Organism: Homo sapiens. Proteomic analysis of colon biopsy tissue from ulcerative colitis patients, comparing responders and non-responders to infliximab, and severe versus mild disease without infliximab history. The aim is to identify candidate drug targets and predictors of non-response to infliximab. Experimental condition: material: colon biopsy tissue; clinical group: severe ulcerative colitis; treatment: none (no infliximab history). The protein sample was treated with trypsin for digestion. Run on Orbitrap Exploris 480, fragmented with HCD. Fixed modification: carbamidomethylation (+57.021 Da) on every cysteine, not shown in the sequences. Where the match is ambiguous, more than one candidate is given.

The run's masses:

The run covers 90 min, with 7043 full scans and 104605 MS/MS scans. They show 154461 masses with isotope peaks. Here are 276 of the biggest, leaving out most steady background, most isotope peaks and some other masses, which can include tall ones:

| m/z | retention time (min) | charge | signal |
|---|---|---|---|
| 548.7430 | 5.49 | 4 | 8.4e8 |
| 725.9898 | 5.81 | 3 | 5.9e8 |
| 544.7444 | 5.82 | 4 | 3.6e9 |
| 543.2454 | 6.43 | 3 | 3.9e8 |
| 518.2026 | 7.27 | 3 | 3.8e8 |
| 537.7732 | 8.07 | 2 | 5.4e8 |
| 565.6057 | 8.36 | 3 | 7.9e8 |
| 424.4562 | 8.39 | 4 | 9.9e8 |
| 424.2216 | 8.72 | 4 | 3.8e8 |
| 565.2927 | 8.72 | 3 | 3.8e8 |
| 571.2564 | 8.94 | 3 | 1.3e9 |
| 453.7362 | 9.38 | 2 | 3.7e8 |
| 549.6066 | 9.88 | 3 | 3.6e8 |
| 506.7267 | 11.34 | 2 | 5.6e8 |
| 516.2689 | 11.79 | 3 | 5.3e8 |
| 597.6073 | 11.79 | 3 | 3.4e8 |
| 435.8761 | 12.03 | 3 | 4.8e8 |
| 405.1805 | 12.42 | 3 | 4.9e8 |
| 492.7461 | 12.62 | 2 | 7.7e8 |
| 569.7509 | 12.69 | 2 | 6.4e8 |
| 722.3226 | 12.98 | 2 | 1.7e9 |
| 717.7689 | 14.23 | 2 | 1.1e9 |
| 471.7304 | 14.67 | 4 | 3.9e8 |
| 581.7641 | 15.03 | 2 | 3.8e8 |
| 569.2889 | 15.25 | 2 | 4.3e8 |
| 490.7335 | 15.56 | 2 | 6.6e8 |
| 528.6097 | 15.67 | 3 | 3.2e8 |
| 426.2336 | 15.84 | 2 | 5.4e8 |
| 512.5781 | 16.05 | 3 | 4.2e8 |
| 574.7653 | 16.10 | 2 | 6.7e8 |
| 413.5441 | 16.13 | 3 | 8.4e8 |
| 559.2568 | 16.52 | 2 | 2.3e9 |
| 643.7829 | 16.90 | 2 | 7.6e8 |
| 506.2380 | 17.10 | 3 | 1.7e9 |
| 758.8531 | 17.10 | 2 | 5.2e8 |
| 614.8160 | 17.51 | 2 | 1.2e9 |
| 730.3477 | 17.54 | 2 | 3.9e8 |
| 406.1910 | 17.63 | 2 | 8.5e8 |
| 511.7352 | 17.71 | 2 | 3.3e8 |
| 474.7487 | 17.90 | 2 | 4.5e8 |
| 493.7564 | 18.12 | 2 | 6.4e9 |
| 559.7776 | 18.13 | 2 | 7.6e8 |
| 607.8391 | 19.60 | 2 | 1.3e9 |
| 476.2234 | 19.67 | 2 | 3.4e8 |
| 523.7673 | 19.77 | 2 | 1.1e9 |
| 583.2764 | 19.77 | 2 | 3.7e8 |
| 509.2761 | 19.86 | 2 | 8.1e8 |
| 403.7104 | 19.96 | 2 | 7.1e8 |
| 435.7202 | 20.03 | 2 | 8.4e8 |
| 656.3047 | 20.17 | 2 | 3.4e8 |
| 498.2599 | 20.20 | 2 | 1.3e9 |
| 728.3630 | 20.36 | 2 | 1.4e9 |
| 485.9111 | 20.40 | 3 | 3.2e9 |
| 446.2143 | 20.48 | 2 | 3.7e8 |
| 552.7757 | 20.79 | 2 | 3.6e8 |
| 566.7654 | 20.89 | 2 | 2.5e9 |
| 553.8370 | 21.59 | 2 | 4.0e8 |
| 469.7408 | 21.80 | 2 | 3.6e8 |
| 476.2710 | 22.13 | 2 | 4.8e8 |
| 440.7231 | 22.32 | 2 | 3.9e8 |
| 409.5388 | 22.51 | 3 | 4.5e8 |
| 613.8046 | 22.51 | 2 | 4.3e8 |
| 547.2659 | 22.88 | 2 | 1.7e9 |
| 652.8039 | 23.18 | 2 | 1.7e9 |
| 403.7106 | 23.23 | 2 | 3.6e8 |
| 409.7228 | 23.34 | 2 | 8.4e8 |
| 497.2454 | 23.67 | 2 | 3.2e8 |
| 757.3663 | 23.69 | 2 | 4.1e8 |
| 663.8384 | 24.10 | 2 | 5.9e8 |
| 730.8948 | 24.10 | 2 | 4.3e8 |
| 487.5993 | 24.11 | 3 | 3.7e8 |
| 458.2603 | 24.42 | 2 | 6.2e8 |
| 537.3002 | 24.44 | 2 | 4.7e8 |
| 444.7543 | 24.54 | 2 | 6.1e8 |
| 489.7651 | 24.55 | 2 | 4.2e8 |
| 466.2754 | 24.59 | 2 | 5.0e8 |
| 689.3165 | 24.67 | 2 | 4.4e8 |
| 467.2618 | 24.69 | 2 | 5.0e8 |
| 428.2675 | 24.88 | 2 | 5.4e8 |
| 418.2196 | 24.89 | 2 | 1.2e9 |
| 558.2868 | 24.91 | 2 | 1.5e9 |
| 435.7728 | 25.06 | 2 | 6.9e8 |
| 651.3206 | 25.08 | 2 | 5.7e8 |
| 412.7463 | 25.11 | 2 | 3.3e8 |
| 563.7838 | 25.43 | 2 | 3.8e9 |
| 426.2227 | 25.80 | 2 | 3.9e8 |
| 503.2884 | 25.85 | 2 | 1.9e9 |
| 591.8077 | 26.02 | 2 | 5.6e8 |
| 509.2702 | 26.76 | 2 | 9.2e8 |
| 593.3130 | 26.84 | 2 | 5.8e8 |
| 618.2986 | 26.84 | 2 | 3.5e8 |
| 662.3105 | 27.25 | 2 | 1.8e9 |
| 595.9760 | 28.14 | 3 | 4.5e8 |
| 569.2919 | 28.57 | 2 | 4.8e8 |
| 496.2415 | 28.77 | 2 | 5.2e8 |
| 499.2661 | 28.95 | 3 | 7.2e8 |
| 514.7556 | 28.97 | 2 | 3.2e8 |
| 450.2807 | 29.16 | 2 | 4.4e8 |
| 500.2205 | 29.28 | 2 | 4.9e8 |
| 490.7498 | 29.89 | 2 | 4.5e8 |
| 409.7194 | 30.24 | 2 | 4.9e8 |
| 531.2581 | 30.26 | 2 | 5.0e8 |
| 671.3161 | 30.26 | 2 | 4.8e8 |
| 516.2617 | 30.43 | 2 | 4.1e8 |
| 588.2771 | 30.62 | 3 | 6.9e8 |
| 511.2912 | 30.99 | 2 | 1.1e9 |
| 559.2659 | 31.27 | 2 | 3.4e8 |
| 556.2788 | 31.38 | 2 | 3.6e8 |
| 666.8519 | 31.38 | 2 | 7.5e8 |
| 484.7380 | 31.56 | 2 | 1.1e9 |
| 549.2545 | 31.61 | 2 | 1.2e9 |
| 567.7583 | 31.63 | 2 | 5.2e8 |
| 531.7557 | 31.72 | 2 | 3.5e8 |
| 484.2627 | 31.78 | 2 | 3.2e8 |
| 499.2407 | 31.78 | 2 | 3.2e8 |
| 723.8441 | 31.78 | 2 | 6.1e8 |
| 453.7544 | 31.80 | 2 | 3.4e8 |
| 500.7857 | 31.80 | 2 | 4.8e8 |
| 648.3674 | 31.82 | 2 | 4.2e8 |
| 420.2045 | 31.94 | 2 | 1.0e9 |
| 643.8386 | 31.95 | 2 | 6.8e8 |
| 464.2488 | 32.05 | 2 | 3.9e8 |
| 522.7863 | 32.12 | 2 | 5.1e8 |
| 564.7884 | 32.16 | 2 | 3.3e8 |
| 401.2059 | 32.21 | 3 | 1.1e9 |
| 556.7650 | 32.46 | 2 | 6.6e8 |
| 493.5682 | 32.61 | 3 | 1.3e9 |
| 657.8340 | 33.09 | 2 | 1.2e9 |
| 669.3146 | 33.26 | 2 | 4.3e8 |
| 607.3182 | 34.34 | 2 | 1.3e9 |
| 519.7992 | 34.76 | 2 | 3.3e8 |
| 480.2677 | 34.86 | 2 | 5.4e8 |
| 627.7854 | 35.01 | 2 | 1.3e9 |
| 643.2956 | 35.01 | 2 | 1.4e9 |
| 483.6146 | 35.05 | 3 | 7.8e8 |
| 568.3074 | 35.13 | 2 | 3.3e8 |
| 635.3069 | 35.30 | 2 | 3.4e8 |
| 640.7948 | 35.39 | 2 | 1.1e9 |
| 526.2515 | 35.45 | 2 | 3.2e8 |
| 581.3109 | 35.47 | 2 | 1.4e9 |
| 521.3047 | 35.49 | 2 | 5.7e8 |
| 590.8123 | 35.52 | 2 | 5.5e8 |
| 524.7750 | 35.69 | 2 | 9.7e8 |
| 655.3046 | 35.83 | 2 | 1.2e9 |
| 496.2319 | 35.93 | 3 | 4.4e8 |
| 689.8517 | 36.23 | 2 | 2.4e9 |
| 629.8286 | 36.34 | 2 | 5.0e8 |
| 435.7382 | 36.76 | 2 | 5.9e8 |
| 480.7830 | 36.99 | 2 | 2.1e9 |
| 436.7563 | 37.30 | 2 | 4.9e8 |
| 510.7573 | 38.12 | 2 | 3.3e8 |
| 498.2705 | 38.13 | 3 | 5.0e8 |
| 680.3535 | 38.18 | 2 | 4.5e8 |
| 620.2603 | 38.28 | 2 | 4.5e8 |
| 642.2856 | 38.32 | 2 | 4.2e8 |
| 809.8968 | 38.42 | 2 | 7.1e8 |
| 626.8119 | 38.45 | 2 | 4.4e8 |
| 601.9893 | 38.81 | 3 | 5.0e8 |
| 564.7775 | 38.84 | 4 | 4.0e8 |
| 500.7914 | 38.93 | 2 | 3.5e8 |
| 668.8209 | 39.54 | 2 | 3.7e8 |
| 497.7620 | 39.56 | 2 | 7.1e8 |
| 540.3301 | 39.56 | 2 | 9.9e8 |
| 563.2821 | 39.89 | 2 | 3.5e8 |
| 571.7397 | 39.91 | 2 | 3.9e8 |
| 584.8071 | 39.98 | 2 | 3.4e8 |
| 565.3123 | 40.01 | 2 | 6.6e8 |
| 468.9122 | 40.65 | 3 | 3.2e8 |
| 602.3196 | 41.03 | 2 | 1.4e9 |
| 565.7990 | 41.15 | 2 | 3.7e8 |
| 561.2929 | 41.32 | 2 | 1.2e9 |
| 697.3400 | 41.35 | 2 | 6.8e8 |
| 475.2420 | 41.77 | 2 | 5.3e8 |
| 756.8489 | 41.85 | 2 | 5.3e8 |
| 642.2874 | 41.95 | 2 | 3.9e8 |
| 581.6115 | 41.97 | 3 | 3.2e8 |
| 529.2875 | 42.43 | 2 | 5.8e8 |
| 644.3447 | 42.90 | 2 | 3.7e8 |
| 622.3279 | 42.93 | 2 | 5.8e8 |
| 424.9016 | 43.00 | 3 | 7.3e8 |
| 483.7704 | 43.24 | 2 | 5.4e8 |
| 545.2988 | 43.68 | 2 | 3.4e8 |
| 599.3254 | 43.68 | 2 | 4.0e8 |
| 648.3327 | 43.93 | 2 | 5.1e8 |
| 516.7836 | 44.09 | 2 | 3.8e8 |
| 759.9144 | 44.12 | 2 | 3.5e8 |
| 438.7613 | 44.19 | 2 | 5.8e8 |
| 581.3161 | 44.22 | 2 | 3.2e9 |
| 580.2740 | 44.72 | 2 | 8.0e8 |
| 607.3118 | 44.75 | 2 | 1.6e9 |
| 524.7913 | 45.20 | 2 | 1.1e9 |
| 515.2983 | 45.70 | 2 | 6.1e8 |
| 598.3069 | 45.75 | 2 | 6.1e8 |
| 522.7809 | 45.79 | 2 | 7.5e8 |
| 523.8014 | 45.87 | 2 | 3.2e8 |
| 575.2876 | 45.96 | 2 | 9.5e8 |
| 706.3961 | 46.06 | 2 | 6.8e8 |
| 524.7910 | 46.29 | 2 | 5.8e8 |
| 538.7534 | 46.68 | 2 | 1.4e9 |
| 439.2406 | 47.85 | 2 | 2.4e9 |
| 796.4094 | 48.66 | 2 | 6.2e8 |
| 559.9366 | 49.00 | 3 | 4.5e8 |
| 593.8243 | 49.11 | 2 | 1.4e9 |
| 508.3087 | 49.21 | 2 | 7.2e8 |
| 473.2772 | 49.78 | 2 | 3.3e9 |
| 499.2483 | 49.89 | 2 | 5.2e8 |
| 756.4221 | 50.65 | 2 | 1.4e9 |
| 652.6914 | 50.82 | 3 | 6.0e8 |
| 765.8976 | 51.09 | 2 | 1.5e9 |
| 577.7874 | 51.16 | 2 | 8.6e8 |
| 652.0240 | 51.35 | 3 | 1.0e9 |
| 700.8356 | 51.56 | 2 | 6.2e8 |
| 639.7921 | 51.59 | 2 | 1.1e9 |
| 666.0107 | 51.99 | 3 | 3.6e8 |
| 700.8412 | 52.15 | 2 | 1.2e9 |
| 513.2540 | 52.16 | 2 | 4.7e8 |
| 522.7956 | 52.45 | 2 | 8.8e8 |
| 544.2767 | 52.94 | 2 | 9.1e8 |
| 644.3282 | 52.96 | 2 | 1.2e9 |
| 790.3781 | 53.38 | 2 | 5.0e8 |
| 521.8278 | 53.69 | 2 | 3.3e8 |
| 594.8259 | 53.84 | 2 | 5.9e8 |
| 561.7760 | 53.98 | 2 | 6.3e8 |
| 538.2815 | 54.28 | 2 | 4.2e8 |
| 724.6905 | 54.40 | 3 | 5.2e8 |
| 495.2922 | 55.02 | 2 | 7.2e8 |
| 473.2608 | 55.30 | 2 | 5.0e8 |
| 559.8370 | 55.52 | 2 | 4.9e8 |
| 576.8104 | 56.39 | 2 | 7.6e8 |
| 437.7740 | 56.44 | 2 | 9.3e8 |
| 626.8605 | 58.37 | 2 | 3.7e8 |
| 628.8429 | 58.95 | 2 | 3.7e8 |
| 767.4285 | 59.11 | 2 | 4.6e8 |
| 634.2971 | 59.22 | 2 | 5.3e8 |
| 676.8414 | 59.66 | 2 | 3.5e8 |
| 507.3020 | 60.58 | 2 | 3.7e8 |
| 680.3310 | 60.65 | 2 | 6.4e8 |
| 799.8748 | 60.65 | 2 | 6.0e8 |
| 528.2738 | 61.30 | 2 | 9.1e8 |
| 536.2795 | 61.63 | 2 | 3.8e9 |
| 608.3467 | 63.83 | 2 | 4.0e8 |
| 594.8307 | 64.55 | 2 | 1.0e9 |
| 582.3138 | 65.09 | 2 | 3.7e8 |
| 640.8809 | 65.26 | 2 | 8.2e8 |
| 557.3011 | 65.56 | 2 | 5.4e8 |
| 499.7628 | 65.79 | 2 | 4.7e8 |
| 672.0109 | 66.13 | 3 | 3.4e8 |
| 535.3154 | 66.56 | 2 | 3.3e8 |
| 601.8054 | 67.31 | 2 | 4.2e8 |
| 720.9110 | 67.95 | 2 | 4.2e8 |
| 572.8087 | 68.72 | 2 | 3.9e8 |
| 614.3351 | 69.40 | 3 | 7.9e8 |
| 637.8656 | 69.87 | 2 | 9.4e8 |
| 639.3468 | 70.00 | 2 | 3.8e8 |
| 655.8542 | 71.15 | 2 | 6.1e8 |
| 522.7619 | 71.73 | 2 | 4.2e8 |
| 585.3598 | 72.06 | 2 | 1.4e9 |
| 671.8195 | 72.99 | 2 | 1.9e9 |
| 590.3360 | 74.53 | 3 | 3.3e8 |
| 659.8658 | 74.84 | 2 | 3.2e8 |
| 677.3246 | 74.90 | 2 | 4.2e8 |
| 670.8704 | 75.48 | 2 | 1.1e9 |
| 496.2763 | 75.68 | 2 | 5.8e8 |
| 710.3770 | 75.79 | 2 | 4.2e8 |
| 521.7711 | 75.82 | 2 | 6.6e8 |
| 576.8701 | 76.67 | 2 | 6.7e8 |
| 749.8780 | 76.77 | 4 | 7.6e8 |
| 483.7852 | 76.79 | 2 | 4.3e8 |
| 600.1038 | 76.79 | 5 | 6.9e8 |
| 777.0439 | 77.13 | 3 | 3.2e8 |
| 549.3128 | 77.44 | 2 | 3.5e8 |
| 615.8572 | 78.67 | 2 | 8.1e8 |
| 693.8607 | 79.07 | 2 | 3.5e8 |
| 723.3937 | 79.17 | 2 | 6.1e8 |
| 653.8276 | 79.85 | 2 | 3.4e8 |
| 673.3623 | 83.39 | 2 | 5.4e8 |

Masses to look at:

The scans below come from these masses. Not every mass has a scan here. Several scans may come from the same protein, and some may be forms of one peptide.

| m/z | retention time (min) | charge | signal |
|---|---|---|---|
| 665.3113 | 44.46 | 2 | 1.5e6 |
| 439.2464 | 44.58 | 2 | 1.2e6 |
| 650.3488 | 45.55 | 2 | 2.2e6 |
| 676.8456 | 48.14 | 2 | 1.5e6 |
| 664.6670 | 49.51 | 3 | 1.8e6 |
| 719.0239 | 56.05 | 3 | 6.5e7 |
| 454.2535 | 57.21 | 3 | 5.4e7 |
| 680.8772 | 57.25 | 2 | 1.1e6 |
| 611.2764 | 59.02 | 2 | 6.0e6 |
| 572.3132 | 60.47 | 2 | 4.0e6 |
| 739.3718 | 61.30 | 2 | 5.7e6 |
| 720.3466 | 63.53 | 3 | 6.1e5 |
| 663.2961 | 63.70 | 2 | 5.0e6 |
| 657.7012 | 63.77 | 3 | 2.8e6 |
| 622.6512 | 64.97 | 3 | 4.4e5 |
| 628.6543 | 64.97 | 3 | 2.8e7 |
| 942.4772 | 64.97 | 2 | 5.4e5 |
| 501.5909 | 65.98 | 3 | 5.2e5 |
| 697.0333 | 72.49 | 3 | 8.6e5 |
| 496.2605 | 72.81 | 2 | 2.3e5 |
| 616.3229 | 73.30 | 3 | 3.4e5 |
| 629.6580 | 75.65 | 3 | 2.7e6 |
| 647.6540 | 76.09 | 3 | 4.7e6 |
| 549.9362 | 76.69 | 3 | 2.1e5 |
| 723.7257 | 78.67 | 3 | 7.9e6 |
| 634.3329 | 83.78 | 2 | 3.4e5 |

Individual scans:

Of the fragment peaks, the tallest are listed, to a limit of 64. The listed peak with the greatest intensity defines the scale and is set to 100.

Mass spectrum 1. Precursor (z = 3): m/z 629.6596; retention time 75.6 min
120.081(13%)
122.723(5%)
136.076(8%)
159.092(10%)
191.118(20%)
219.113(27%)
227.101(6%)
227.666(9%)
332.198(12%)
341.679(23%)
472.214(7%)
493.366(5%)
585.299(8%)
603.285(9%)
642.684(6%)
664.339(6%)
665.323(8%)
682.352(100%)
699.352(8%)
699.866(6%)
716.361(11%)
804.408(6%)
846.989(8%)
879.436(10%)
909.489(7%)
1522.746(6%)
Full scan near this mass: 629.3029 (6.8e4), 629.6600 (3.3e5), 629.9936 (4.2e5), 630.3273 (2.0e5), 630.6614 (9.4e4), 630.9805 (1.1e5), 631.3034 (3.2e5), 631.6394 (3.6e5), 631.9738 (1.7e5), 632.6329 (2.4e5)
Suggested sequence: AFLASPEYVNLPIN[-17.0265]GNGK
Probability: 35%
Next best: AFLASPEYVNLPINGN[-17.0265]GK (prob. 35%)
Too few site-determining ions to place the modification firmly.
Fragment ions under the best match:
120.081  imm. F
136.076  imm. Y
191.118  a_2
219.113  b_2
227.101  internal PE
332.198  b_3
341.679  y_7++
472.214  y_5
585.299  y_6
665.323  y_7-NH3
682.352  y_7
699.352  y_13++
716.361  b_7
909.489  y_9

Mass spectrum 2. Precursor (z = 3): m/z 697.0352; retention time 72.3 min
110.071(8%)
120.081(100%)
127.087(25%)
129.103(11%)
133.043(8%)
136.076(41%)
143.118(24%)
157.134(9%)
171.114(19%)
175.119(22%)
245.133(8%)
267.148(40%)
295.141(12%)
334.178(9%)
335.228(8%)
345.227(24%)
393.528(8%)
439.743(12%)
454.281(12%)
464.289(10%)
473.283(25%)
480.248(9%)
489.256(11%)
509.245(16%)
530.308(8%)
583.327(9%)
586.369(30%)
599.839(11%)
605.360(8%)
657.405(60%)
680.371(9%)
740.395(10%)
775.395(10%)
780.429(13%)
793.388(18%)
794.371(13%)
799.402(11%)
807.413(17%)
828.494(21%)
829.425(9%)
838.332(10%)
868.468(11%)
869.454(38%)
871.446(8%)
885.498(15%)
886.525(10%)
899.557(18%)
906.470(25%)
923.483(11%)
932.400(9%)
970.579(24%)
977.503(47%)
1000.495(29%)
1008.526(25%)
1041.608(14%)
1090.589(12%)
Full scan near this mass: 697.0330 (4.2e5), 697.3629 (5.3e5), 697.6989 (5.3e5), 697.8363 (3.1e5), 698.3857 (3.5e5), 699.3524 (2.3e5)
Suggested sequence: AVYTQDCPLAAAK[+43.0058]AIQGLR
Probability: 90%
Fragment ions:
133.043  imm. C(cam)
136.076  imm. Y
143.118  a_2
171.114  b_2
175.119  y_1
334.178  b_3
345.227  y_3
473.283  y_4
586.369  y_5
657.405  y_6
828.494  y_7
838.332  b_7
869.454  y_16-H2O++
899.557  y_8
970.579  y_9
1041.608  y_10

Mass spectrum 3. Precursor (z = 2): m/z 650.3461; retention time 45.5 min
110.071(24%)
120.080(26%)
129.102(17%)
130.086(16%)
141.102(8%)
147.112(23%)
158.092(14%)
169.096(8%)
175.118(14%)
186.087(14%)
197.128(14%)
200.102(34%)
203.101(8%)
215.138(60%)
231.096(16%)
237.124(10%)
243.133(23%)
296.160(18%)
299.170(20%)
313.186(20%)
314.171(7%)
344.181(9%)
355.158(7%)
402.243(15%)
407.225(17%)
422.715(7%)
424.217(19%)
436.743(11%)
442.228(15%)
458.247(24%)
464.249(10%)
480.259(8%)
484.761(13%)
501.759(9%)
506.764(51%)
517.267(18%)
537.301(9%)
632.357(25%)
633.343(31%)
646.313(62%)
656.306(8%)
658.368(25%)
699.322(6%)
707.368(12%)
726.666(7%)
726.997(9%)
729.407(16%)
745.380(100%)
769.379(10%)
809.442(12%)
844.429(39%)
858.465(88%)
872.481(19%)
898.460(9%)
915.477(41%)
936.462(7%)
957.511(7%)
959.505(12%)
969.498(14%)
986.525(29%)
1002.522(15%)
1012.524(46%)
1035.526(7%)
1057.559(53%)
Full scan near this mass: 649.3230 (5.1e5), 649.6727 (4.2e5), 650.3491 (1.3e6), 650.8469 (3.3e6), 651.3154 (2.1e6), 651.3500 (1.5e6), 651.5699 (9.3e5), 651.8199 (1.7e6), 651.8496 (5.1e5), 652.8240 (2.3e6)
Suggested sequence: EIAQLVEDVQR
Probability: 99%
Fragment ions:
158.092  y_1-NH3
175.118  y_1
200.102  internal AQ
215.138  a_2
243.133  b_2
296.160  b_3-H2O
313.186  internal IAQ
314.171  b_3
402.243  y_3
424.217  b_4-H2O
442.228  b_4
484.761  y_8-H2O++
517.267  y_4
537.301  b_5-H2O
646.313  y_5
745.380  y_6
858.465  y_7
969.498  y_8-NH3
986.525  y_8
1057.559  y_9

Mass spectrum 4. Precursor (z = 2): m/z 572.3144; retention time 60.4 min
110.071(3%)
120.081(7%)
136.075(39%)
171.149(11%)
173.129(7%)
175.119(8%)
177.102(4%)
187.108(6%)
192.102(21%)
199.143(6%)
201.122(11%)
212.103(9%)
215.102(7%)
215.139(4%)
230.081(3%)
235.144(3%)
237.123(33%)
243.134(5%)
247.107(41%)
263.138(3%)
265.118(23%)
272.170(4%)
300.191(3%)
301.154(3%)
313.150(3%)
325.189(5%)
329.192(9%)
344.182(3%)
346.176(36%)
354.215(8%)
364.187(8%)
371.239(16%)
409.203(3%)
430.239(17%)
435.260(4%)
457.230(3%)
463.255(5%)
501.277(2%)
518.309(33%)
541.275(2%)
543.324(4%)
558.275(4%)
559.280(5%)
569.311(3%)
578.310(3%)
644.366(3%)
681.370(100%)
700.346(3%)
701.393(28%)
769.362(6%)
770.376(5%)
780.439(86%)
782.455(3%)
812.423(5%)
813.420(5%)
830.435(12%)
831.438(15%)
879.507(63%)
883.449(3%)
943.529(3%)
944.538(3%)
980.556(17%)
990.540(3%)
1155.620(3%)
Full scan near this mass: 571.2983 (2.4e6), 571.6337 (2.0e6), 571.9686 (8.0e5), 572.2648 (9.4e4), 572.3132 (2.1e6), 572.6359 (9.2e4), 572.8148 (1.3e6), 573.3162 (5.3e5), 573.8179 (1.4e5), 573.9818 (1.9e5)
Suggested sequence: YTVVYFPVR
Probability: 99%
Fragment ions:
120.081  imm. F
136.075  imm. Y
171.149  internal VV-CO
173.129  internal TV-CO
175.119  y_1
199.143  internal VV
201.122  internal TV
235.144  internal VY-CO
237.123  a_2
247.107  b_2-H2O
263.138  internal VY
265.118  b_2
300.191  internal TVV
346.176  b_3-H2O
354.215  y_3-NH3
364.187  b_3
371.239  y_3
435.260  a_4
463.255  b_4
501.277  y_4-NH3
518.309  y_4
681.370  y_5
780.439  y_6
879.507  y_7
980.556  y_8

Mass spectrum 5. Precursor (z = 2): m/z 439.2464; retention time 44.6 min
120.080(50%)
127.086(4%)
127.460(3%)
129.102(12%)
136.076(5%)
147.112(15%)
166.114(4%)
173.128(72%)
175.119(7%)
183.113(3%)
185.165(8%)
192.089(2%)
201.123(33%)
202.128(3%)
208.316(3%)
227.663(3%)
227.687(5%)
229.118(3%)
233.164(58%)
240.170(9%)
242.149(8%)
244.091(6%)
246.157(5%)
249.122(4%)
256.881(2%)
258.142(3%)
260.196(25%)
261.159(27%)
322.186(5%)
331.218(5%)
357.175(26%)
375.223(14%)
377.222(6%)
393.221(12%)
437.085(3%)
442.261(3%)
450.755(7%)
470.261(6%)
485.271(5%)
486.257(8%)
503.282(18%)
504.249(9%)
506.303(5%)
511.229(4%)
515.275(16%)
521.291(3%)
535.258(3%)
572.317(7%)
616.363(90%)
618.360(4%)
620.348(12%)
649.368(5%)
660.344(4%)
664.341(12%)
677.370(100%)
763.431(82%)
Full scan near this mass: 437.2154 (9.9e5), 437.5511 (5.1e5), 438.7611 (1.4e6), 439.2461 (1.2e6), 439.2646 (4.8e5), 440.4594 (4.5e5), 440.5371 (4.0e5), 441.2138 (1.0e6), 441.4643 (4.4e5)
Suggested sequence: SLGNLFAR
Probability: 99%
Fragment ions:
120.080  imm. F
173.128  a_2
175.119  y_1
183.113  b_2-H2O
201.123  b_2
202.128  b_2 M+1
246.157  y_2
258.142  b_3
393.221  y_3
485.271  b_5
506.303  y_4
620.348  y_5
660.344  y_6-NH3
677.370  y_6

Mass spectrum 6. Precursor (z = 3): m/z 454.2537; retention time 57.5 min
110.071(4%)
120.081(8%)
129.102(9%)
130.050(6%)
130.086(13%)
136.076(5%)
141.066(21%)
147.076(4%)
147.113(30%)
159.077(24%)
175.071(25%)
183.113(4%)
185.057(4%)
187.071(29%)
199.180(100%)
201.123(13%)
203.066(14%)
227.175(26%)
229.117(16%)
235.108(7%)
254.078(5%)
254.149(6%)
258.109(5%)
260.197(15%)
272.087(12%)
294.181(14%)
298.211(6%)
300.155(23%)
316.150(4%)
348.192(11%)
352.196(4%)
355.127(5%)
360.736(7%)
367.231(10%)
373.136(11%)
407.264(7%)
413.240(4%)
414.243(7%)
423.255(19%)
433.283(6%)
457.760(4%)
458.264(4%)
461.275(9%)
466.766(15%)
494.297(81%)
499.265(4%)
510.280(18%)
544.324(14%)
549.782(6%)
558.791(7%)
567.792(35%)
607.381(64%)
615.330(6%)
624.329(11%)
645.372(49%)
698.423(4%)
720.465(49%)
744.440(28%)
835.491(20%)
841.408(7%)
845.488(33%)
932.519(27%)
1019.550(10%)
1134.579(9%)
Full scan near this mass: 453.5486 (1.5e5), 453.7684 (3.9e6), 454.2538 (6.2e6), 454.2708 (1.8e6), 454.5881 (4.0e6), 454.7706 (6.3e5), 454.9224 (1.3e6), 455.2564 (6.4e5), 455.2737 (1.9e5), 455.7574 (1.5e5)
Suggested sequence: LLDSSTVTHLFK
Probability: 99%
Fragment ions:
110.071  imm. H
120.081  imm. F
129.102  y_1-H2O
130.086  y_1-NH3
147.076  internal SS-CO
147.113  y_1
175.071  internal SS
183.113  internal TV-H2O
185.057  internal DS-H2O
199.180  a_2
201.123  internal TV
203.066  internal DS
227.175  b_2
229.117  internal LD
294.181  y_2
316.150  internal LDS
352.196  internal THL
407.264  y_3
414.243  y_7-H2O++
457.760  y_8-H2O++
458.264  y_8-H2O++ M+1
466.766  y_8++
499.265  internal THLF
510.280  y_9++
544.324  y_4
558.791  y_10-H2O++
567.792  y_10++
615.330  y_11-H2O++
624.329  y_11++
645.372  y_5
744.440  y_6
845.488  y_7
932.519  y_8
1019.550  y_9
1134.579  y_10

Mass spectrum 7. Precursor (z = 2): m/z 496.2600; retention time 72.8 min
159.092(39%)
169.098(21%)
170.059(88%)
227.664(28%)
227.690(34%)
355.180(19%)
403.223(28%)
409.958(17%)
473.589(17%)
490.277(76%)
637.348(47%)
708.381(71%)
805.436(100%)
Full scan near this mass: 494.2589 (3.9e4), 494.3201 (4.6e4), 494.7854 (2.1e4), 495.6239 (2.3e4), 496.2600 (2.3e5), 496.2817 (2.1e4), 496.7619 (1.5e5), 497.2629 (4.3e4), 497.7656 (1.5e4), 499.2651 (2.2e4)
Suggested sequence: WPAFPAFR
Probability: 99%
Fragment ions:
159.092  imm. W
169.098  internal PA
355.180  b_3
403.223  y_7++
490.277  y_4
637.348  y_5
708.381  y_6
805.436  y_7

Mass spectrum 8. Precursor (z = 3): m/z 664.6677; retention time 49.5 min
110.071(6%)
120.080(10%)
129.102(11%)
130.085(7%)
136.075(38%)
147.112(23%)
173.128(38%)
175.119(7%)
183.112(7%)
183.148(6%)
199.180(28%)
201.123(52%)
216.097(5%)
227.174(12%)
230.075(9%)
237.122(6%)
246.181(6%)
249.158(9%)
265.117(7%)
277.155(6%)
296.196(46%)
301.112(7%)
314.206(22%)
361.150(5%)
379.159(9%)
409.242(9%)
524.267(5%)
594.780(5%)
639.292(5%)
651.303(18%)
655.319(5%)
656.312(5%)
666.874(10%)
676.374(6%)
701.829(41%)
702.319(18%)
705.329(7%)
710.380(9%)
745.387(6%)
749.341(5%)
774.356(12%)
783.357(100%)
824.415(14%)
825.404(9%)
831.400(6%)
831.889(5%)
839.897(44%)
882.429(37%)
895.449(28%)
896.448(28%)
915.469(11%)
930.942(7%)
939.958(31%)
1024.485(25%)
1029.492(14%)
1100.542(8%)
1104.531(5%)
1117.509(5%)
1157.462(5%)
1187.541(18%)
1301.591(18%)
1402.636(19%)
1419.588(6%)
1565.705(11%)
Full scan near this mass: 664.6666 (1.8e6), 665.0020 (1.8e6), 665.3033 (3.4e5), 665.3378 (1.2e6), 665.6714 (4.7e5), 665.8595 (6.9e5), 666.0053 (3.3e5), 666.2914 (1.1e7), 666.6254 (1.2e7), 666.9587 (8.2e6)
Suggested sequence: ISLIYTNYEAGKDDYVK
Probability: 99%
Fragment ions:
129.102  y_1-H2O
130.085  y_1-NH3
136.075  imm. Y
147.112  y_1
173.128  a_2
183.112  b_2-H2O
199.180  internal LI-CO
201.123  b_2
216.097  internal TN
227.174  internal LI
237.122  internal YT-CO
246.181  y_2
249.158  internal IY-CO
265.117  internal YT
277.155  internal IY
296.196  b_3-H2O
314.206  b_3
361.150  internal YTN-H2O
379.159  internal YTN
409.242  y_3
524.267  y_4
639.292  y_5
651.303  y_11++
701.829  y_12++
774.356  y_13-H2O++
783.357  y_13++
824.415  y_7
831.400  y_14-NH3++
839.897  y_14++
895.449  y_8
896.448  y_15++
930.942  y_16-H2O++
939.958  y_16++
1024.485  y_9
1187.541  y_10
1301.591  y_11
1402.636  y_12
1565.705  y_13

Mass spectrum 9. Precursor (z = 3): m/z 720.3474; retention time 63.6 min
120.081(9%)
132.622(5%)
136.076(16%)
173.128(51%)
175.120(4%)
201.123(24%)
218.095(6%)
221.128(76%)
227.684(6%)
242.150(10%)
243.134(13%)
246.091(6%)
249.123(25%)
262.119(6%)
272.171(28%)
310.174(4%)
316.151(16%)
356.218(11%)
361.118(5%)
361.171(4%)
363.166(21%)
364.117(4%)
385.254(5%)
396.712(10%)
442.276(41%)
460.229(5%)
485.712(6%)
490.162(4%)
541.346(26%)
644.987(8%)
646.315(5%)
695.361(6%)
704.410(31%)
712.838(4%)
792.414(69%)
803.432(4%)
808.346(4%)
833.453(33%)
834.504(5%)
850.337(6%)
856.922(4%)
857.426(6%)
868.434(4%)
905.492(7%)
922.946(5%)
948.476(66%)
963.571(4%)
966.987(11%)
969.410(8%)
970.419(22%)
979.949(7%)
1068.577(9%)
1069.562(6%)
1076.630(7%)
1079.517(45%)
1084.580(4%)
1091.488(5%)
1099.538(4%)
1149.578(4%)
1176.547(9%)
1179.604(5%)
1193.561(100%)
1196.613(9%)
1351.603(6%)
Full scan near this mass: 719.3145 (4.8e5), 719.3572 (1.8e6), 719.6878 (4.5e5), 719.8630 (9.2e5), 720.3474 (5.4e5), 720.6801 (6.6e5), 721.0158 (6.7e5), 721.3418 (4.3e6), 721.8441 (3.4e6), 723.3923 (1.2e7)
Suggested sequence: SLDMSSNDIQYLPGPAHWK
Probability: 99%
Fragment ions:
136.076  imm. Y
173.128  a_2
201.123  b_2
316.151  b_3
396.712  y_7++
460.229  internal PGPAH
695.361  y_6
792.414  y_7
850.337  b_8
856.922  y_15++
857.426  y_15++ M+1
905.492  y_8
979.949  y_17++
1068.577  y_9
1091.488  b_10
1179.604  y_10-NH3
1196.613  y_10
Probable co-eluting peptide: TFNMDEYVGLPR, charge 2, m/z 721.34; its peaks: y_1 175.120, b_2 249.123, y_2 272.171, b_3 363.166, y_3 385.254, y_4 442.276, y_5 541.346, y_6 704.410, y_7 833.453, y_8 948.476, y_9 1079.517, y_10 1193.561

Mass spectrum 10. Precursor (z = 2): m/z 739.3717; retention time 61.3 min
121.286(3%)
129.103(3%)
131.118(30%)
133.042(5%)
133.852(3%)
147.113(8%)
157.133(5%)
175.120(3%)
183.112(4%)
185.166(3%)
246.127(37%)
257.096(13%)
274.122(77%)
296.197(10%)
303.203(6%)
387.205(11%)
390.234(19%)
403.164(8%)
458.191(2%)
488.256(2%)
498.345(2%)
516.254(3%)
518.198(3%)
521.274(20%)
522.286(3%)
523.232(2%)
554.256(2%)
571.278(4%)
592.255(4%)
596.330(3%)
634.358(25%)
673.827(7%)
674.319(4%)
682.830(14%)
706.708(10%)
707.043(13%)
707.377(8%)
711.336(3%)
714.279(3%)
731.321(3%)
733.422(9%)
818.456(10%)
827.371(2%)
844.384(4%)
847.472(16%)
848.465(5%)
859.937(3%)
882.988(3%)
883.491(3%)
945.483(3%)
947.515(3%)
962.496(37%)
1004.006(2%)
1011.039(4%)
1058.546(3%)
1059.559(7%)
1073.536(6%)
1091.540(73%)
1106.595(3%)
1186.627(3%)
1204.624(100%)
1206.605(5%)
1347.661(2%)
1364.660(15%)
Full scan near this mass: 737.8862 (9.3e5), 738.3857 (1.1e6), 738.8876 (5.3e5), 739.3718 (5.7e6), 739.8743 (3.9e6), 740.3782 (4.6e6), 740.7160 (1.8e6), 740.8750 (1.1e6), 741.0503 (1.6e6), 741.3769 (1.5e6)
Suggested sequence: ICLEDNVLMSGVK
Probability: 99%
Fragment ions:
129.103  y_1-H2O
133.042  imm. C(cam)
147.113  y_1
246.127  a_2
274.122  b_2
303.203  y_3
387.205  b_3
390.234  y_4
403.164  internal CLE
458.191  internal EDNV
521.274  y_5
634.358  y_6
673.827  y_12-H2O++
674.319  y_12-NH3++
682.830  y_12++
733.422  y_7
844.384  b_7
847.472  y_8
962.496  y_9
1073.536  y_10-H2O
1091.540  y_10
1204.624  y_11
1364.660  y_12

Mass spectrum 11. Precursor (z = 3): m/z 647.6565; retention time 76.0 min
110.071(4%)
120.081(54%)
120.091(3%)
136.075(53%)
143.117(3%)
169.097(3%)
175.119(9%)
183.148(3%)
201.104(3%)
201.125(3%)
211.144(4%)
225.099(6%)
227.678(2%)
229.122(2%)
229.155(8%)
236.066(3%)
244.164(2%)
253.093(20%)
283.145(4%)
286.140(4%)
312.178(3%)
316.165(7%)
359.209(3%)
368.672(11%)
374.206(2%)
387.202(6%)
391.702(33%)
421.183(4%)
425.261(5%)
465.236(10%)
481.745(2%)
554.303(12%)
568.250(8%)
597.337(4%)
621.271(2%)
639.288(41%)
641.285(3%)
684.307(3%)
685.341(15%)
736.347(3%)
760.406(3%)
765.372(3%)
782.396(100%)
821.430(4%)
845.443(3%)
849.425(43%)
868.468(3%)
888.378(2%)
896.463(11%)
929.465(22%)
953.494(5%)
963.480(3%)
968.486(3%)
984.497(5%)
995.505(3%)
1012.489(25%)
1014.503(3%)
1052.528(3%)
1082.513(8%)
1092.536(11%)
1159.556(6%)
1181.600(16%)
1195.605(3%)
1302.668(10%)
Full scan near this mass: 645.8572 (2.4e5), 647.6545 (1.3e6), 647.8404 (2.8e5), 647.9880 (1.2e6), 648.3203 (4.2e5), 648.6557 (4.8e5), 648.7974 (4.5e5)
Suggested sequence: DHPAFAPLYFPMELHR
Probability: 99%
Fragment ions:
110.071  imm. H
120.081  imm. F
136.075  imm. Y
169.097  internal PA
175.119  y_1
183.148  internal PL-CO
211.144  internal PL
225.099  a_2
253.093  b_2
312.178  y_2
316.165  internal PAF
368.672  b_7++
374.206  internal PLY
387.202  internal PAFA
391.702  y_6++
421.183  b_4
425.261  y_3
465.236  y_7++
554.303  y_4
568.250  b_5
597.337  internal PAFAPL
621.271  b_6-H2O
639.288  b_6
685.341  y_5
736.347  b_7
765.372  y_6-NH3
782.396  y_6
821.430  a_8
849.425  b_8
929.465  y_7
984.497  a_9
1012.489  b_9
1092.536  y_8
1159.556  b_10
1302.668  y_10

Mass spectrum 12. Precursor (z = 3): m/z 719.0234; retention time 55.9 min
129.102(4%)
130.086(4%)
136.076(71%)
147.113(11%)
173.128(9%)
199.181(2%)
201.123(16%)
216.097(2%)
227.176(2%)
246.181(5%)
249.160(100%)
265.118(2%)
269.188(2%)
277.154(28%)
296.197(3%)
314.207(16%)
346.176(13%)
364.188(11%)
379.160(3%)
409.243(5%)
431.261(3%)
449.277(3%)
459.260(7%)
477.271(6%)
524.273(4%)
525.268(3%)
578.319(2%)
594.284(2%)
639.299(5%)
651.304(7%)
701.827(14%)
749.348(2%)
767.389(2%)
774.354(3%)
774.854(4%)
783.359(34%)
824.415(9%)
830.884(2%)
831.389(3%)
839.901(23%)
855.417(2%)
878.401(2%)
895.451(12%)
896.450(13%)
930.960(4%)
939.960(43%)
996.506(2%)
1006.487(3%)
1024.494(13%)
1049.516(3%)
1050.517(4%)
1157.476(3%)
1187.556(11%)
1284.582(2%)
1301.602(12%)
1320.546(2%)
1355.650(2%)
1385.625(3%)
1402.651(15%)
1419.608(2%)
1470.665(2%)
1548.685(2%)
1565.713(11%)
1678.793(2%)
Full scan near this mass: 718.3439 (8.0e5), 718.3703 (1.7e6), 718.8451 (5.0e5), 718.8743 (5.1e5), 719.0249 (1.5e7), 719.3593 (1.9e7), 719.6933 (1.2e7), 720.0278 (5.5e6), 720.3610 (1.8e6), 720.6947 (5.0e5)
Relative to scan 8, this peptide measures about 163.07 Da heavier. Recurring here: that scan's y_11++, y_12, y_12++, y_13, y_13++, y_14++, y_15++ and y_16++. Moved by the same mass: that scan's b_2 to 364.188 (b_3 here), b_3 to 477.271 (b_4 here).
Suggested sequence: YISLIYTNYEAGKDDYVK
Probability: 99%
Fragment ions:
129.102  y_1-H2O
130.086  y_1-NH3
136.076  imm. Y
147.113  y_1
173.128  internal IS-CO
199.181  internal LI-CO
201.123  internal IS
216.097  internal TN
227.176  internal LI
246.181  y_2
249.160  a_2
265.118  internal YT
277.154  b_2
296.197  internal ISL-H2O
314.207  internal ISL
346.176  b_3-H2O
364.188  b_3
379.160  internal YTN
409.243  y_3
449.277  a_4
459.260  b_4-H2O
477.271  b_4
524.273  y_4
594.284  y_10++
639.299  y_5
651.304  y_11++
701.827  y_12++
767.389  y_6
774.354  y_13-H2O++
774.854  y_13-NH3++
783.359  y_13++
824.415  y_7
831.389  y_14-NH3++
839.901  y_14++
895.451  y_8
896.450  y_15++
930.960  y_16-H2O++
939.960  y_16++
996.506  y_17++
1006.487  y_9-H2O
1024.494  y_9
1187.556  y_10
1284.582  y_11-NH3
1301.602  y_11
1385.625  y_12-NH3
1402.651  y_12
1548.685  y_13-NH3
1565.713  y_13
1678.793  y_14

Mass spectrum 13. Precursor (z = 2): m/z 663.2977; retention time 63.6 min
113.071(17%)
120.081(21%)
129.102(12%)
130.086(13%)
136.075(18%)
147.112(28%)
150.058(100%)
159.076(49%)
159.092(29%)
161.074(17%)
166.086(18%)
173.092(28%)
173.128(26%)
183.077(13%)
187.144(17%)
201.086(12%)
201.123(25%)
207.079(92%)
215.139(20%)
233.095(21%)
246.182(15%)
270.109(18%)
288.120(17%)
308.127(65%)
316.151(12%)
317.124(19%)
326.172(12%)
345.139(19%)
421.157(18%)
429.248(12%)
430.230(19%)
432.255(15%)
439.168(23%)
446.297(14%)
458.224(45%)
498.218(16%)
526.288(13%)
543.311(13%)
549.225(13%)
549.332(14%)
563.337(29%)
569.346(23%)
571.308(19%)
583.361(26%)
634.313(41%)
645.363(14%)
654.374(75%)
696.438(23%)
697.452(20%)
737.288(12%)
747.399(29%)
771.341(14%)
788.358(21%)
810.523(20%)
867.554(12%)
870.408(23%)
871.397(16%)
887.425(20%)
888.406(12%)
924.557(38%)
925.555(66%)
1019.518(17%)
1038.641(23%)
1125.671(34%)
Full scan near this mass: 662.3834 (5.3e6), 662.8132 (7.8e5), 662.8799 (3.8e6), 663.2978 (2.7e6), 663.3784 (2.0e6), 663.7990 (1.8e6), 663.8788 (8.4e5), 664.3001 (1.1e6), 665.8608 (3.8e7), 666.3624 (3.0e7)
Suggested sequence: ITENIGCVMTGM
Probability: 99%
Fragment ions:
150.058  y_1
187.144  a_2
207.079  y_2
215.139  b_2
308.127  y_3
326.172  b_3-H2O
345.139  internal TEN
421.157  y_4-H2O
430.230  a_4
439.168  y_4
458.224  b_4
543.311  a_5
571.308  b_5
788.358  b_7
870.408  b_8-NH3
887.425  b_8

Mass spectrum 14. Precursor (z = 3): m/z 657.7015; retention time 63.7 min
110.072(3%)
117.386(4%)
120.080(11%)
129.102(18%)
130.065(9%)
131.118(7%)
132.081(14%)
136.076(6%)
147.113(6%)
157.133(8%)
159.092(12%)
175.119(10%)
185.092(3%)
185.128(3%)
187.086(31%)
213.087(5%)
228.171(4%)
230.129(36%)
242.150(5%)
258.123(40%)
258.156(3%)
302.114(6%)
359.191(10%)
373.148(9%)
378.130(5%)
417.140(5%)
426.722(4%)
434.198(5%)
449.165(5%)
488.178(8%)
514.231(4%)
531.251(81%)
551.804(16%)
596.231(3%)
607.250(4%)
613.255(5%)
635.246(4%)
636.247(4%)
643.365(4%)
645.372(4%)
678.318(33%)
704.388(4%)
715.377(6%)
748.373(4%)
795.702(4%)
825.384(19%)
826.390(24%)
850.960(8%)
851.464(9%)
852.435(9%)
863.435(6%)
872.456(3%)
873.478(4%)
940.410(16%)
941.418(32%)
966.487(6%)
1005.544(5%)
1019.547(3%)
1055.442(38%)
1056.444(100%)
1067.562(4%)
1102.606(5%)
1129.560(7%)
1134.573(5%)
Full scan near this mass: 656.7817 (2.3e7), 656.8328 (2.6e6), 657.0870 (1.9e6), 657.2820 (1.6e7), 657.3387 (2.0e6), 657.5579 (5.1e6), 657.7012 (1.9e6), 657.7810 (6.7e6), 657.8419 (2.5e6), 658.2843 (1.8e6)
Suggested sequence: K[+43.0058]VPDKLLDSSTVTHLFK
Probability: 30%
Fragment ions:
110.072  imm. H
120.080  imm. F
129.102  y_1-H2O
147.113  y_1
645.372  y_5
850.960  y_15++
851.464  y_15++ M+1
1019.547  y_9
1134.573  y_10

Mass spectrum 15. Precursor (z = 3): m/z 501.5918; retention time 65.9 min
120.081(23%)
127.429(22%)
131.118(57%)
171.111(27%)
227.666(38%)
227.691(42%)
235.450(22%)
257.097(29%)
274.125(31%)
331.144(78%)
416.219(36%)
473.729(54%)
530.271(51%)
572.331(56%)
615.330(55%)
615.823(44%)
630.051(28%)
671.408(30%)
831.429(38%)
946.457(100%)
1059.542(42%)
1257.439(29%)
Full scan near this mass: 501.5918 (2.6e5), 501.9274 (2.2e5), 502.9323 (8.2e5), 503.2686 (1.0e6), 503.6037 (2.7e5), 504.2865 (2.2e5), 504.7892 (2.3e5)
Suggested sequence: LCGLIDCVHFLR
Probability: 99%
Fragment ions:
120.081  imm. F
171.111  internal GL
274.125  b_2
331.144  b_3
416.219  y_6++
473.729  y_7++
530.271  y_8++
572.331  y_4
615.330  y_10++
831.429  y_6
946.457  y_7
1059.542  y_8

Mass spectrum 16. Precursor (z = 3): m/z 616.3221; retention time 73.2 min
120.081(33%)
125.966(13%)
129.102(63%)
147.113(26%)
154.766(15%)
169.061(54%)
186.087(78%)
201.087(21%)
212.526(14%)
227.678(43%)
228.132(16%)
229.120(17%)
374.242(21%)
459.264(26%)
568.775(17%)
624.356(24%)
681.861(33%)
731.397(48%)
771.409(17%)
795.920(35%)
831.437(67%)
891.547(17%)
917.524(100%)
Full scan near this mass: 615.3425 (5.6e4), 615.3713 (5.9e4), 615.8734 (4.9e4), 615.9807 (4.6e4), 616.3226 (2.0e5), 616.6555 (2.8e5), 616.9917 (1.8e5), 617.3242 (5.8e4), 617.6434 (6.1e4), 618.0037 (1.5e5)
Suggested sequence: GQAEVDAMKPWLFNIK
Probability: 99%
Fragment ions:
120.081  imm. F
129.102  y_1-H2O
147.113  y_1
169.061  b_2-NH3
186.087  b_2
201.087  internal AE
228.132  internal NI
229.120  internal EV
374.242  y_3
459.264  y_7++
624.356  y_10++
681.861  y_11++
731.397  y_12++
795.920  y_13++
831.437  y_14++
917.524  y_7

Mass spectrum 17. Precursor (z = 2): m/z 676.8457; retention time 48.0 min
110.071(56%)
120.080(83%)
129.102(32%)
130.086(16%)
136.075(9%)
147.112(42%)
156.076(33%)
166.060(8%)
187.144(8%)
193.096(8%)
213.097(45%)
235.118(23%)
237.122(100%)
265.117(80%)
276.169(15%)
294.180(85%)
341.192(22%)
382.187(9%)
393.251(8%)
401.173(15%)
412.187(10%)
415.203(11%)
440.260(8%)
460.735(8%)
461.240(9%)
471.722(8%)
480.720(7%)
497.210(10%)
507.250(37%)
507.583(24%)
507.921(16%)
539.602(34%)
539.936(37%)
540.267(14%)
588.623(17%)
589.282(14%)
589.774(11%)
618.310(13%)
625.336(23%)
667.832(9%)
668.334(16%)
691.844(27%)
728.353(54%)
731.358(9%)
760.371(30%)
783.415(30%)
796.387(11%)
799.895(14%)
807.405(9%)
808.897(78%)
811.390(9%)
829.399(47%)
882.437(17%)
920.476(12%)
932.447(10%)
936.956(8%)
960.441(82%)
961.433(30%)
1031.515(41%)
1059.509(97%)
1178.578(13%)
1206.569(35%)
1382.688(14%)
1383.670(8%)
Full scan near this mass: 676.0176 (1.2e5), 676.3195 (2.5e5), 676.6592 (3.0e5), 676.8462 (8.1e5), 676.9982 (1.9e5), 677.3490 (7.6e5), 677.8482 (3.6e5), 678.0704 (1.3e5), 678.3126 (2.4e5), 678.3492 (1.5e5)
Suggested sequence: REDIVDTMVFK
Probability: 99%
Fragment ions:
120.080  imm. F
129.102  y_1-H2O
130.086  y_1-NH3
147.112  y_1
276.169  y_2-H2O
294.180  y_2
393.251  y_3
401.173  b_3
415.203  b_7++
471.722  b_8-H2O++
480.720  b_8++
625.336  y_5
667.832  precursor-H2O++
668.334  precursor-NH3++
728.353  b_6
811.390  b_7-H2O
829.399  b_7
932.447  a_8
960.441  b_8
1031.515  a_9
1059.509  b_9
1178.578  y_10-H2O
1206.569  b_10

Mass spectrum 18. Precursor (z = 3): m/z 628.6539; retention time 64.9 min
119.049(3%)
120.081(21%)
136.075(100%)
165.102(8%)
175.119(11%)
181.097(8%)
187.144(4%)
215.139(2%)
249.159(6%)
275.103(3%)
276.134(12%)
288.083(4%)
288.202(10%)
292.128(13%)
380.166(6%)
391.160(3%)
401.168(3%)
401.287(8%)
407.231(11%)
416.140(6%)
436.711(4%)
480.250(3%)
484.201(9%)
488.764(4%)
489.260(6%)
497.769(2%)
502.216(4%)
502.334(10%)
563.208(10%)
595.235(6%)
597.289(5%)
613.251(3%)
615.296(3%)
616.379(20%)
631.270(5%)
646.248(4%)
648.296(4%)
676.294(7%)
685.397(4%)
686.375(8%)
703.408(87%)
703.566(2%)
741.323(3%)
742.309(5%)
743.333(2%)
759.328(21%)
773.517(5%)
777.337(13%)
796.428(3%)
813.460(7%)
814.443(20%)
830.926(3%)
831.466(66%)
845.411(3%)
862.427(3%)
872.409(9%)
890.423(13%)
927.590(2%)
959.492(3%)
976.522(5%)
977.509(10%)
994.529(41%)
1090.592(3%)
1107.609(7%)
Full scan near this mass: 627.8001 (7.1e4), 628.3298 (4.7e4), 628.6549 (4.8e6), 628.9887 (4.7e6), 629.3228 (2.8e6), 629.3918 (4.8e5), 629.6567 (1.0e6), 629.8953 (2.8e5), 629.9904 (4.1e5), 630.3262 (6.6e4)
Suggested sequence: FQDGDLTLYQSNTILR
Probability: 99%
Fragment ions:
120.081  imm. F
136.075  imm. Y
175.119  y_1
187.144  internal LT-CO
215.139  internal LT
276.134  b_2
288.083  internal DGD
288.202  y_2
292.128  internal YQ
391.160  b_3
401.168  internal DGDL
401.287  y_3
407.231  y_7-H2O++
416.140  internal QDGD
488.764  y_8-H2O++
489.260  y_8-NH3++
497.769  y_8++
502.334  y_4
563.208  b_5
616.379  y_5
648.296  a_6
676.294  b_6
685.397  y_6-H2O
686.375  y_6-NH3
703.408  y_6
759.328  b_7-H2O
777.337  b_7
813.460  y_7-H2O
814.443  y_7-NH3
831.466  y_7
862.427  a_8
872.409  b_8-H2O
890.423  b_8
976.522  y_8-H2O
977.509  y_8-NH3
994.529  y_8
1090.592  y_9-NH3
1107.609  y_9

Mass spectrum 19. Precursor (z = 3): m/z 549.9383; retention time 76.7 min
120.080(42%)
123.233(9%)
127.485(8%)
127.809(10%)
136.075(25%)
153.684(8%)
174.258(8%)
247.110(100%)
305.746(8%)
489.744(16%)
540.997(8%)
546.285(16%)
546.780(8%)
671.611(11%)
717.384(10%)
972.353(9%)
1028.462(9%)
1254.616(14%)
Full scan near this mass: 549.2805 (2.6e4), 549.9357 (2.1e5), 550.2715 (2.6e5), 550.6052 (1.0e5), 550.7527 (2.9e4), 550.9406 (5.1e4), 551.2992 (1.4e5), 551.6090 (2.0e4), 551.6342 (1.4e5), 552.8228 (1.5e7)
Suggested sequence: NKDHPAFAPLYFPM
Probability: 85%
Fragment ions:
120.080  imm. F
136.075  imm. Y
247.110  y_2
489.744  b_9++
546.285  b_10++
1254.616  b_11

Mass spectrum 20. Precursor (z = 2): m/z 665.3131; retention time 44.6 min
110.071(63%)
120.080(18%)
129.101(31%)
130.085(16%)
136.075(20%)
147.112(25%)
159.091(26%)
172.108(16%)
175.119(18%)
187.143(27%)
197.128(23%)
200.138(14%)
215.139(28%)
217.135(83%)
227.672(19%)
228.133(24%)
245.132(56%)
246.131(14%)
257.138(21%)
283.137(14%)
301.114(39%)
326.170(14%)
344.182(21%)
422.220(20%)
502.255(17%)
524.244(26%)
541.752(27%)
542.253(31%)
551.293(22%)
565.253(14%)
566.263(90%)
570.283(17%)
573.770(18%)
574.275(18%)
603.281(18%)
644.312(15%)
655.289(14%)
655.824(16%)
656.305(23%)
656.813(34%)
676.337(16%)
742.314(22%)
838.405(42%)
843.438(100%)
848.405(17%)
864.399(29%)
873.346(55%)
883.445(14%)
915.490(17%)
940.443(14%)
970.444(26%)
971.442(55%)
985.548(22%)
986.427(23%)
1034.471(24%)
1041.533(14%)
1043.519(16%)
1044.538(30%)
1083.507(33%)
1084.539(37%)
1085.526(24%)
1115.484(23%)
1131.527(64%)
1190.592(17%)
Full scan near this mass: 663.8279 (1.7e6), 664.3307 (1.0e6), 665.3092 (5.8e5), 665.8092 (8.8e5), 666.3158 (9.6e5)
Suggested sequence: LTEIMSMGYER
Probability: 99%
Fragment ions:
136.075  imm. Y
175.119  y_1
187.143  a_2
197.128  b_2-H2O
215.139  b_2
326.170  b_3-H2O
344.182  b_3
524.244  y_4
655.289  y_5
656.305  precursor-H2O++
656.813  precursor-H2O++ M+1
742.314  y_6
873.346  y_7
986.427  y_8
1115.484  y_9

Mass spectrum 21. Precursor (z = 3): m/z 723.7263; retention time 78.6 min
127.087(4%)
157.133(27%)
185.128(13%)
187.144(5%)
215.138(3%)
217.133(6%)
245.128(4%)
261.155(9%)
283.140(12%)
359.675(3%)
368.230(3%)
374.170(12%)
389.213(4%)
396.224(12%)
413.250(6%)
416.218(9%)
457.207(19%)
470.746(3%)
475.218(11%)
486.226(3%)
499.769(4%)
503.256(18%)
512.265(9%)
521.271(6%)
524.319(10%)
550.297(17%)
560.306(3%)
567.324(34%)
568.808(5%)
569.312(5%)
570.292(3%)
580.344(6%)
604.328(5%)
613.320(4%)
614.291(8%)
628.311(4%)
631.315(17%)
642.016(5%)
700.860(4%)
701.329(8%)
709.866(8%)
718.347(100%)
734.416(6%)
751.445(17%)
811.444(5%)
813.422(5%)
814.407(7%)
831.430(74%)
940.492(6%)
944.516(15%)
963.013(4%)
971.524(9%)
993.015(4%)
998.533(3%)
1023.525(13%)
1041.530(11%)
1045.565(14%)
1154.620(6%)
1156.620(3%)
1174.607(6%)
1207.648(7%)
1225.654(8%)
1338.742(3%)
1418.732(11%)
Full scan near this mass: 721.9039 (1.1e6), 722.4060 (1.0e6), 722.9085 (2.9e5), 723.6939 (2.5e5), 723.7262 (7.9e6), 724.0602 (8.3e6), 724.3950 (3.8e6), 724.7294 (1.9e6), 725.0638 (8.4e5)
Suggested sequence: ALPGQLK[+43.0058]PFETLLSQNQGGK
Probability: 90%
Fragment ions:
157.133  a_2
185.128  b_2
187.144  internal TL-CO
215.138  internal TL
217.133  internal PF-CO
245.128  internal PF
261.155  y_3
283.140  internal PGQ
359.675  y_7++
374.170  internal PFE
389.213  y_4
396.224  internal LPGQ
413.250  internal QLK[+43.0058]
416.218  y_8++
475.218  internal PFET
486.226  y_5-NH3
503.256  y_5
567.324  internal PGQLK[+43.0058]
580.344  b_6
604.328  b_11-H2O++
614.291  y_6-NH3
631.315  y_6
700.860  y_13-H2O++
709.866  y_13++
718.347  y_7
734.416  b_7-NH3
751.445  b_7
813.422  y_8-H2O
814.407  y_8-NH3
831.430  y_8
944.516  y_9
1045.565  y_10
1174.607  y_11
1207.648  b_11-H2O
1225.654  b_11
1338.742  b_12
1418.732  y_13

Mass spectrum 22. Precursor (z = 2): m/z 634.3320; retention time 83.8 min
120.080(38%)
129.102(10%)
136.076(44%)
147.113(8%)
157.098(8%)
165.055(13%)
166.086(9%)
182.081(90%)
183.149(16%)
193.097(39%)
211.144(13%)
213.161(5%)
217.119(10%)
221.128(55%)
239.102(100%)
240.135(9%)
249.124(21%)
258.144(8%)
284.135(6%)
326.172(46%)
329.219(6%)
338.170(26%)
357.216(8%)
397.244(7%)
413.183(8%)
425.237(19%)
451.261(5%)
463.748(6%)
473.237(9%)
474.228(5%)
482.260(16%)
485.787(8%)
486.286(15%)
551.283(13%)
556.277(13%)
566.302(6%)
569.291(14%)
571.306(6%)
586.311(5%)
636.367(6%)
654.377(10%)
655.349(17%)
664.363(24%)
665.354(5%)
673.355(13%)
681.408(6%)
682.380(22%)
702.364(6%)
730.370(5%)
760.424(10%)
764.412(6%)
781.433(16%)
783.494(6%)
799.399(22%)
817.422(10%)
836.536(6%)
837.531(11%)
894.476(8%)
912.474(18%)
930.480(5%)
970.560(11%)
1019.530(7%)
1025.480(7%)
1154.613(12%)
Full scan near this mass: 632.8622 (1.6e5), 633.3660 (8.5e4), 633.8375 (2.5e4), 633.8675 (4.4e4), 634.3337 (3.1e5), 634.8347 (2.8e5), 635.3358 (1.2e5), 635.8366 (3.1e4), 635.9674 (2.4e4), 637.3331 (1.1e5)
Suggested sequence: TFPLDVGSIVGY
Probability: 99%
Fragment ions:
120.080  imm. F
129.102  internal VG-CO
136.076  imm. Y
157.098  internal VG
182.081  y_1
183.149  internal PL-CO
211.144  internal PL
213.161  internal IV
221.128  a_2
239.102  y_2
240.135  internal GSI-H2O
249.124  b_2
258.144  internal GSI
326.172  internal PLD
338.170  y_3
425.237  internal PLDV
451.261  y_4
473.237  internal FPLD
482.260  internal PLDVG
556.277  b_5-H2O
569.291  internal PLDVGS
655.349  b_6-H2O
673.355  b_6
730.370  b_7
799.399  b_8-H2O
817.422  b_8
912.474  b_9-H2O
930.480  b_9
1019.530  y_10

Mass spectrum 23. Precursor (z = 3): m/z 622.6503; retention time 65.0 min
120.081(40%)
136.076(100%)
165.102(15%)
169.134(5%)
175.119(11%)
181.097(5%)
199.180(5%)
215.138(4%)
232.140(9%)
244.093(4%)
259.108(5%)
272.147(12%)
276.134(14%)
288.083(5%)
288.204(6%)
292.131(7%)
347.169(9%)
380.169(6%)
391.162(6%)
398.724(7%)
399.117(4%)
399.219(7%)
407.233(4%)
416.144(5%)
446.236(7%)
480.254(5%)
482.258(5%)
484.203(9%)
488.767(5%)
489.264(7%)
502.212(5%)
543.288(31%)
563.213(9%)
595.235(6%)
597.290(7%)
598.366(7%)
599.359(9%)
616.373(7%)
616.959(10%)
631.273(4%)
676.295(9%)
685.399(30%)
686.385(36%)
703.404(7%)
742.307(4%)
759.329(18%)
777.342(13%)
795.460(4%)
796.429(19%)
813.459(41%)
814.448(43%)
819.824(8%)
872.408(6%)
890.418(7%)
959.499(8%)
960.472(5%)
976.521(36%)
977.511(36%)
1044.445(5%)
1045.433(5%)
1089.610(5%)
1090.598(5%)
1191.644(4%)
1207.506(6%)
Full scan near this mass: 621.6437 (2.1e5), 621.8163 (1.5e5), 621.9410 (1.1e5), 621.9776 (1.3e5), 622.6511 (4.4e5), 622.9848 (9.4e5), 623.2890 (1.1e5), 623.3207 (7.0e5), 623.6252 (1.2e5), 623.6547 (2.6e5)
Suggested sequence: unassigned

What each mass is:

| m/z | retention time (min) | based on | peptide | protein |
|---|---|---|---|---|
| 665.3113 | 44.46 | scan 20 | LTEIMSMGYER | RAD23A |
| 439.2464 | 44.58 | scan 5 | SLGNLFAR | FAM3C |
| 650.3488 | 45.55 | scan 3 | EIAQLVEDVQR | CUX1 |
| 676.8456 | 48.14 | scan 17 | REDIVDTMVFK | ATXN2L |
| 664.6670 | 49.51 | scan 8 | ISLIYTNYEAGKDDYVK | GSTP1 |
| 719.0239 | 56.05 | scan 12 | YISLIYTNYEAGKDDYVK | GSTP1 |
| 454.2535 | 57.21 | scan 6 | LLDSSTVTHLFK | PSMA6 |
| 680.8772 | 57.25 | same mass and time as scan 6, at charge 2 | LLDSSTVTHLFK | PSMA6 |
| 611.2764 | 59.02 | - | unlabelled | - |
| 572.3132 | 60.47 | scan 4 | YTVVYFPVR | GSTP1 |
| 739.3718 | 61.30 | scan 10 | ICLEDNVLMSGVK | FAM3C |
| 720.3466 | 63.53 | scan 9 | SLDMSSNDIQYLPGPAHWK | LRRK2 |
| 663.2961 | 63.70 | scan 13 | ITENIGCVMTGM | PSMA6 |
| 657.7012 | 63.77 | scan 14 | K[+43.0058]VPDKLLDSSTVTHLFK (only a guess) | PSMA6, if the peptide is right |
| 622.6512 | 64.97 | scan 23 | unlabelled | - |
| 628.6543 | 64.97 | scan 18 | FQDGDLTLYQSNTILR | GSTP1 |
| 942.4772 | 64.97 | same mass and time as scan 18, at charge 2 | FQDGDLTLYQSNTILR | GSTP1 |
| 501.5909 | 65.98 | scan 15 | LCGLIDCVHFLR | LRRK2 |
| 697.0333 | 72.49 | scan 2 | AVYTQDCPLAAAK[+43.0058]AIQGLR | AARS1 |
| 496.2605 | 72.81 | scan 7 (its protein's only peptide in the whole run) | WPAFPAFR | DENND4B (rests on one peptide) |
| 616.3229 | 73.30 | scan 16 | GQAEVDAMKPWLFNIK | LRRK2 |
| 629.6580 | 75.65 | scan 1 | AFLASPEYVNLPIN[-17.0265]GNGK (only a guess) | GSTP1, if the peptide is right |
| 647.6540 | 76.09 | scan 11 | DHPAFAPLYFPMELHR | HMOX2 |
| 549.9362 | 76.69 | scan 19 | NKDHPAFAPLYFPM | HMOX2 |
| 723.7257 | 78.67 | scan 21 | ALPGQLK[+43.0058]PFETLLSQNQGGK | GSTP1 |
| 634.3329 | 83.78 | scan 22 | TFPLDVGSIVGY | PREP |

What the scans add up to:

- Scans 4, 8, 12, 18 and 21: 5 peptides of Glutathione S-transferase P (GSTP1, P09211). These scans cover residues 4-12, 56-71 and 104-141 of its 210 residues. Scan 1 may belong here too.
- Scans 5 and 10: 2 peptides of Protein FAM3C (FAM3C, Q92520). These scans cover residues 34-41 and 85-97 of its 227 residues.
- Scans 6 and 13: 2 peptides of Proteasome subunit alpha type-6 (PSMA6, P60900). These scans cover residues 60-83 of its 246 residues. Scan 14 may belong here too.
- Scans 9, 15 and 16: 3 peptides of Leucine-rich repeat serine/threonine-protein kinase 2 (LRRK2, Q5S007). These scans cover residues 1200-1218, 1424-1439 and 2383-2394 of its 2527 residues.
- Scans 11 and 19: 2 peptides of Heme oxygenase 2 (HMOX2, P30519). These scans cover residues 88-105 of its 316 residues.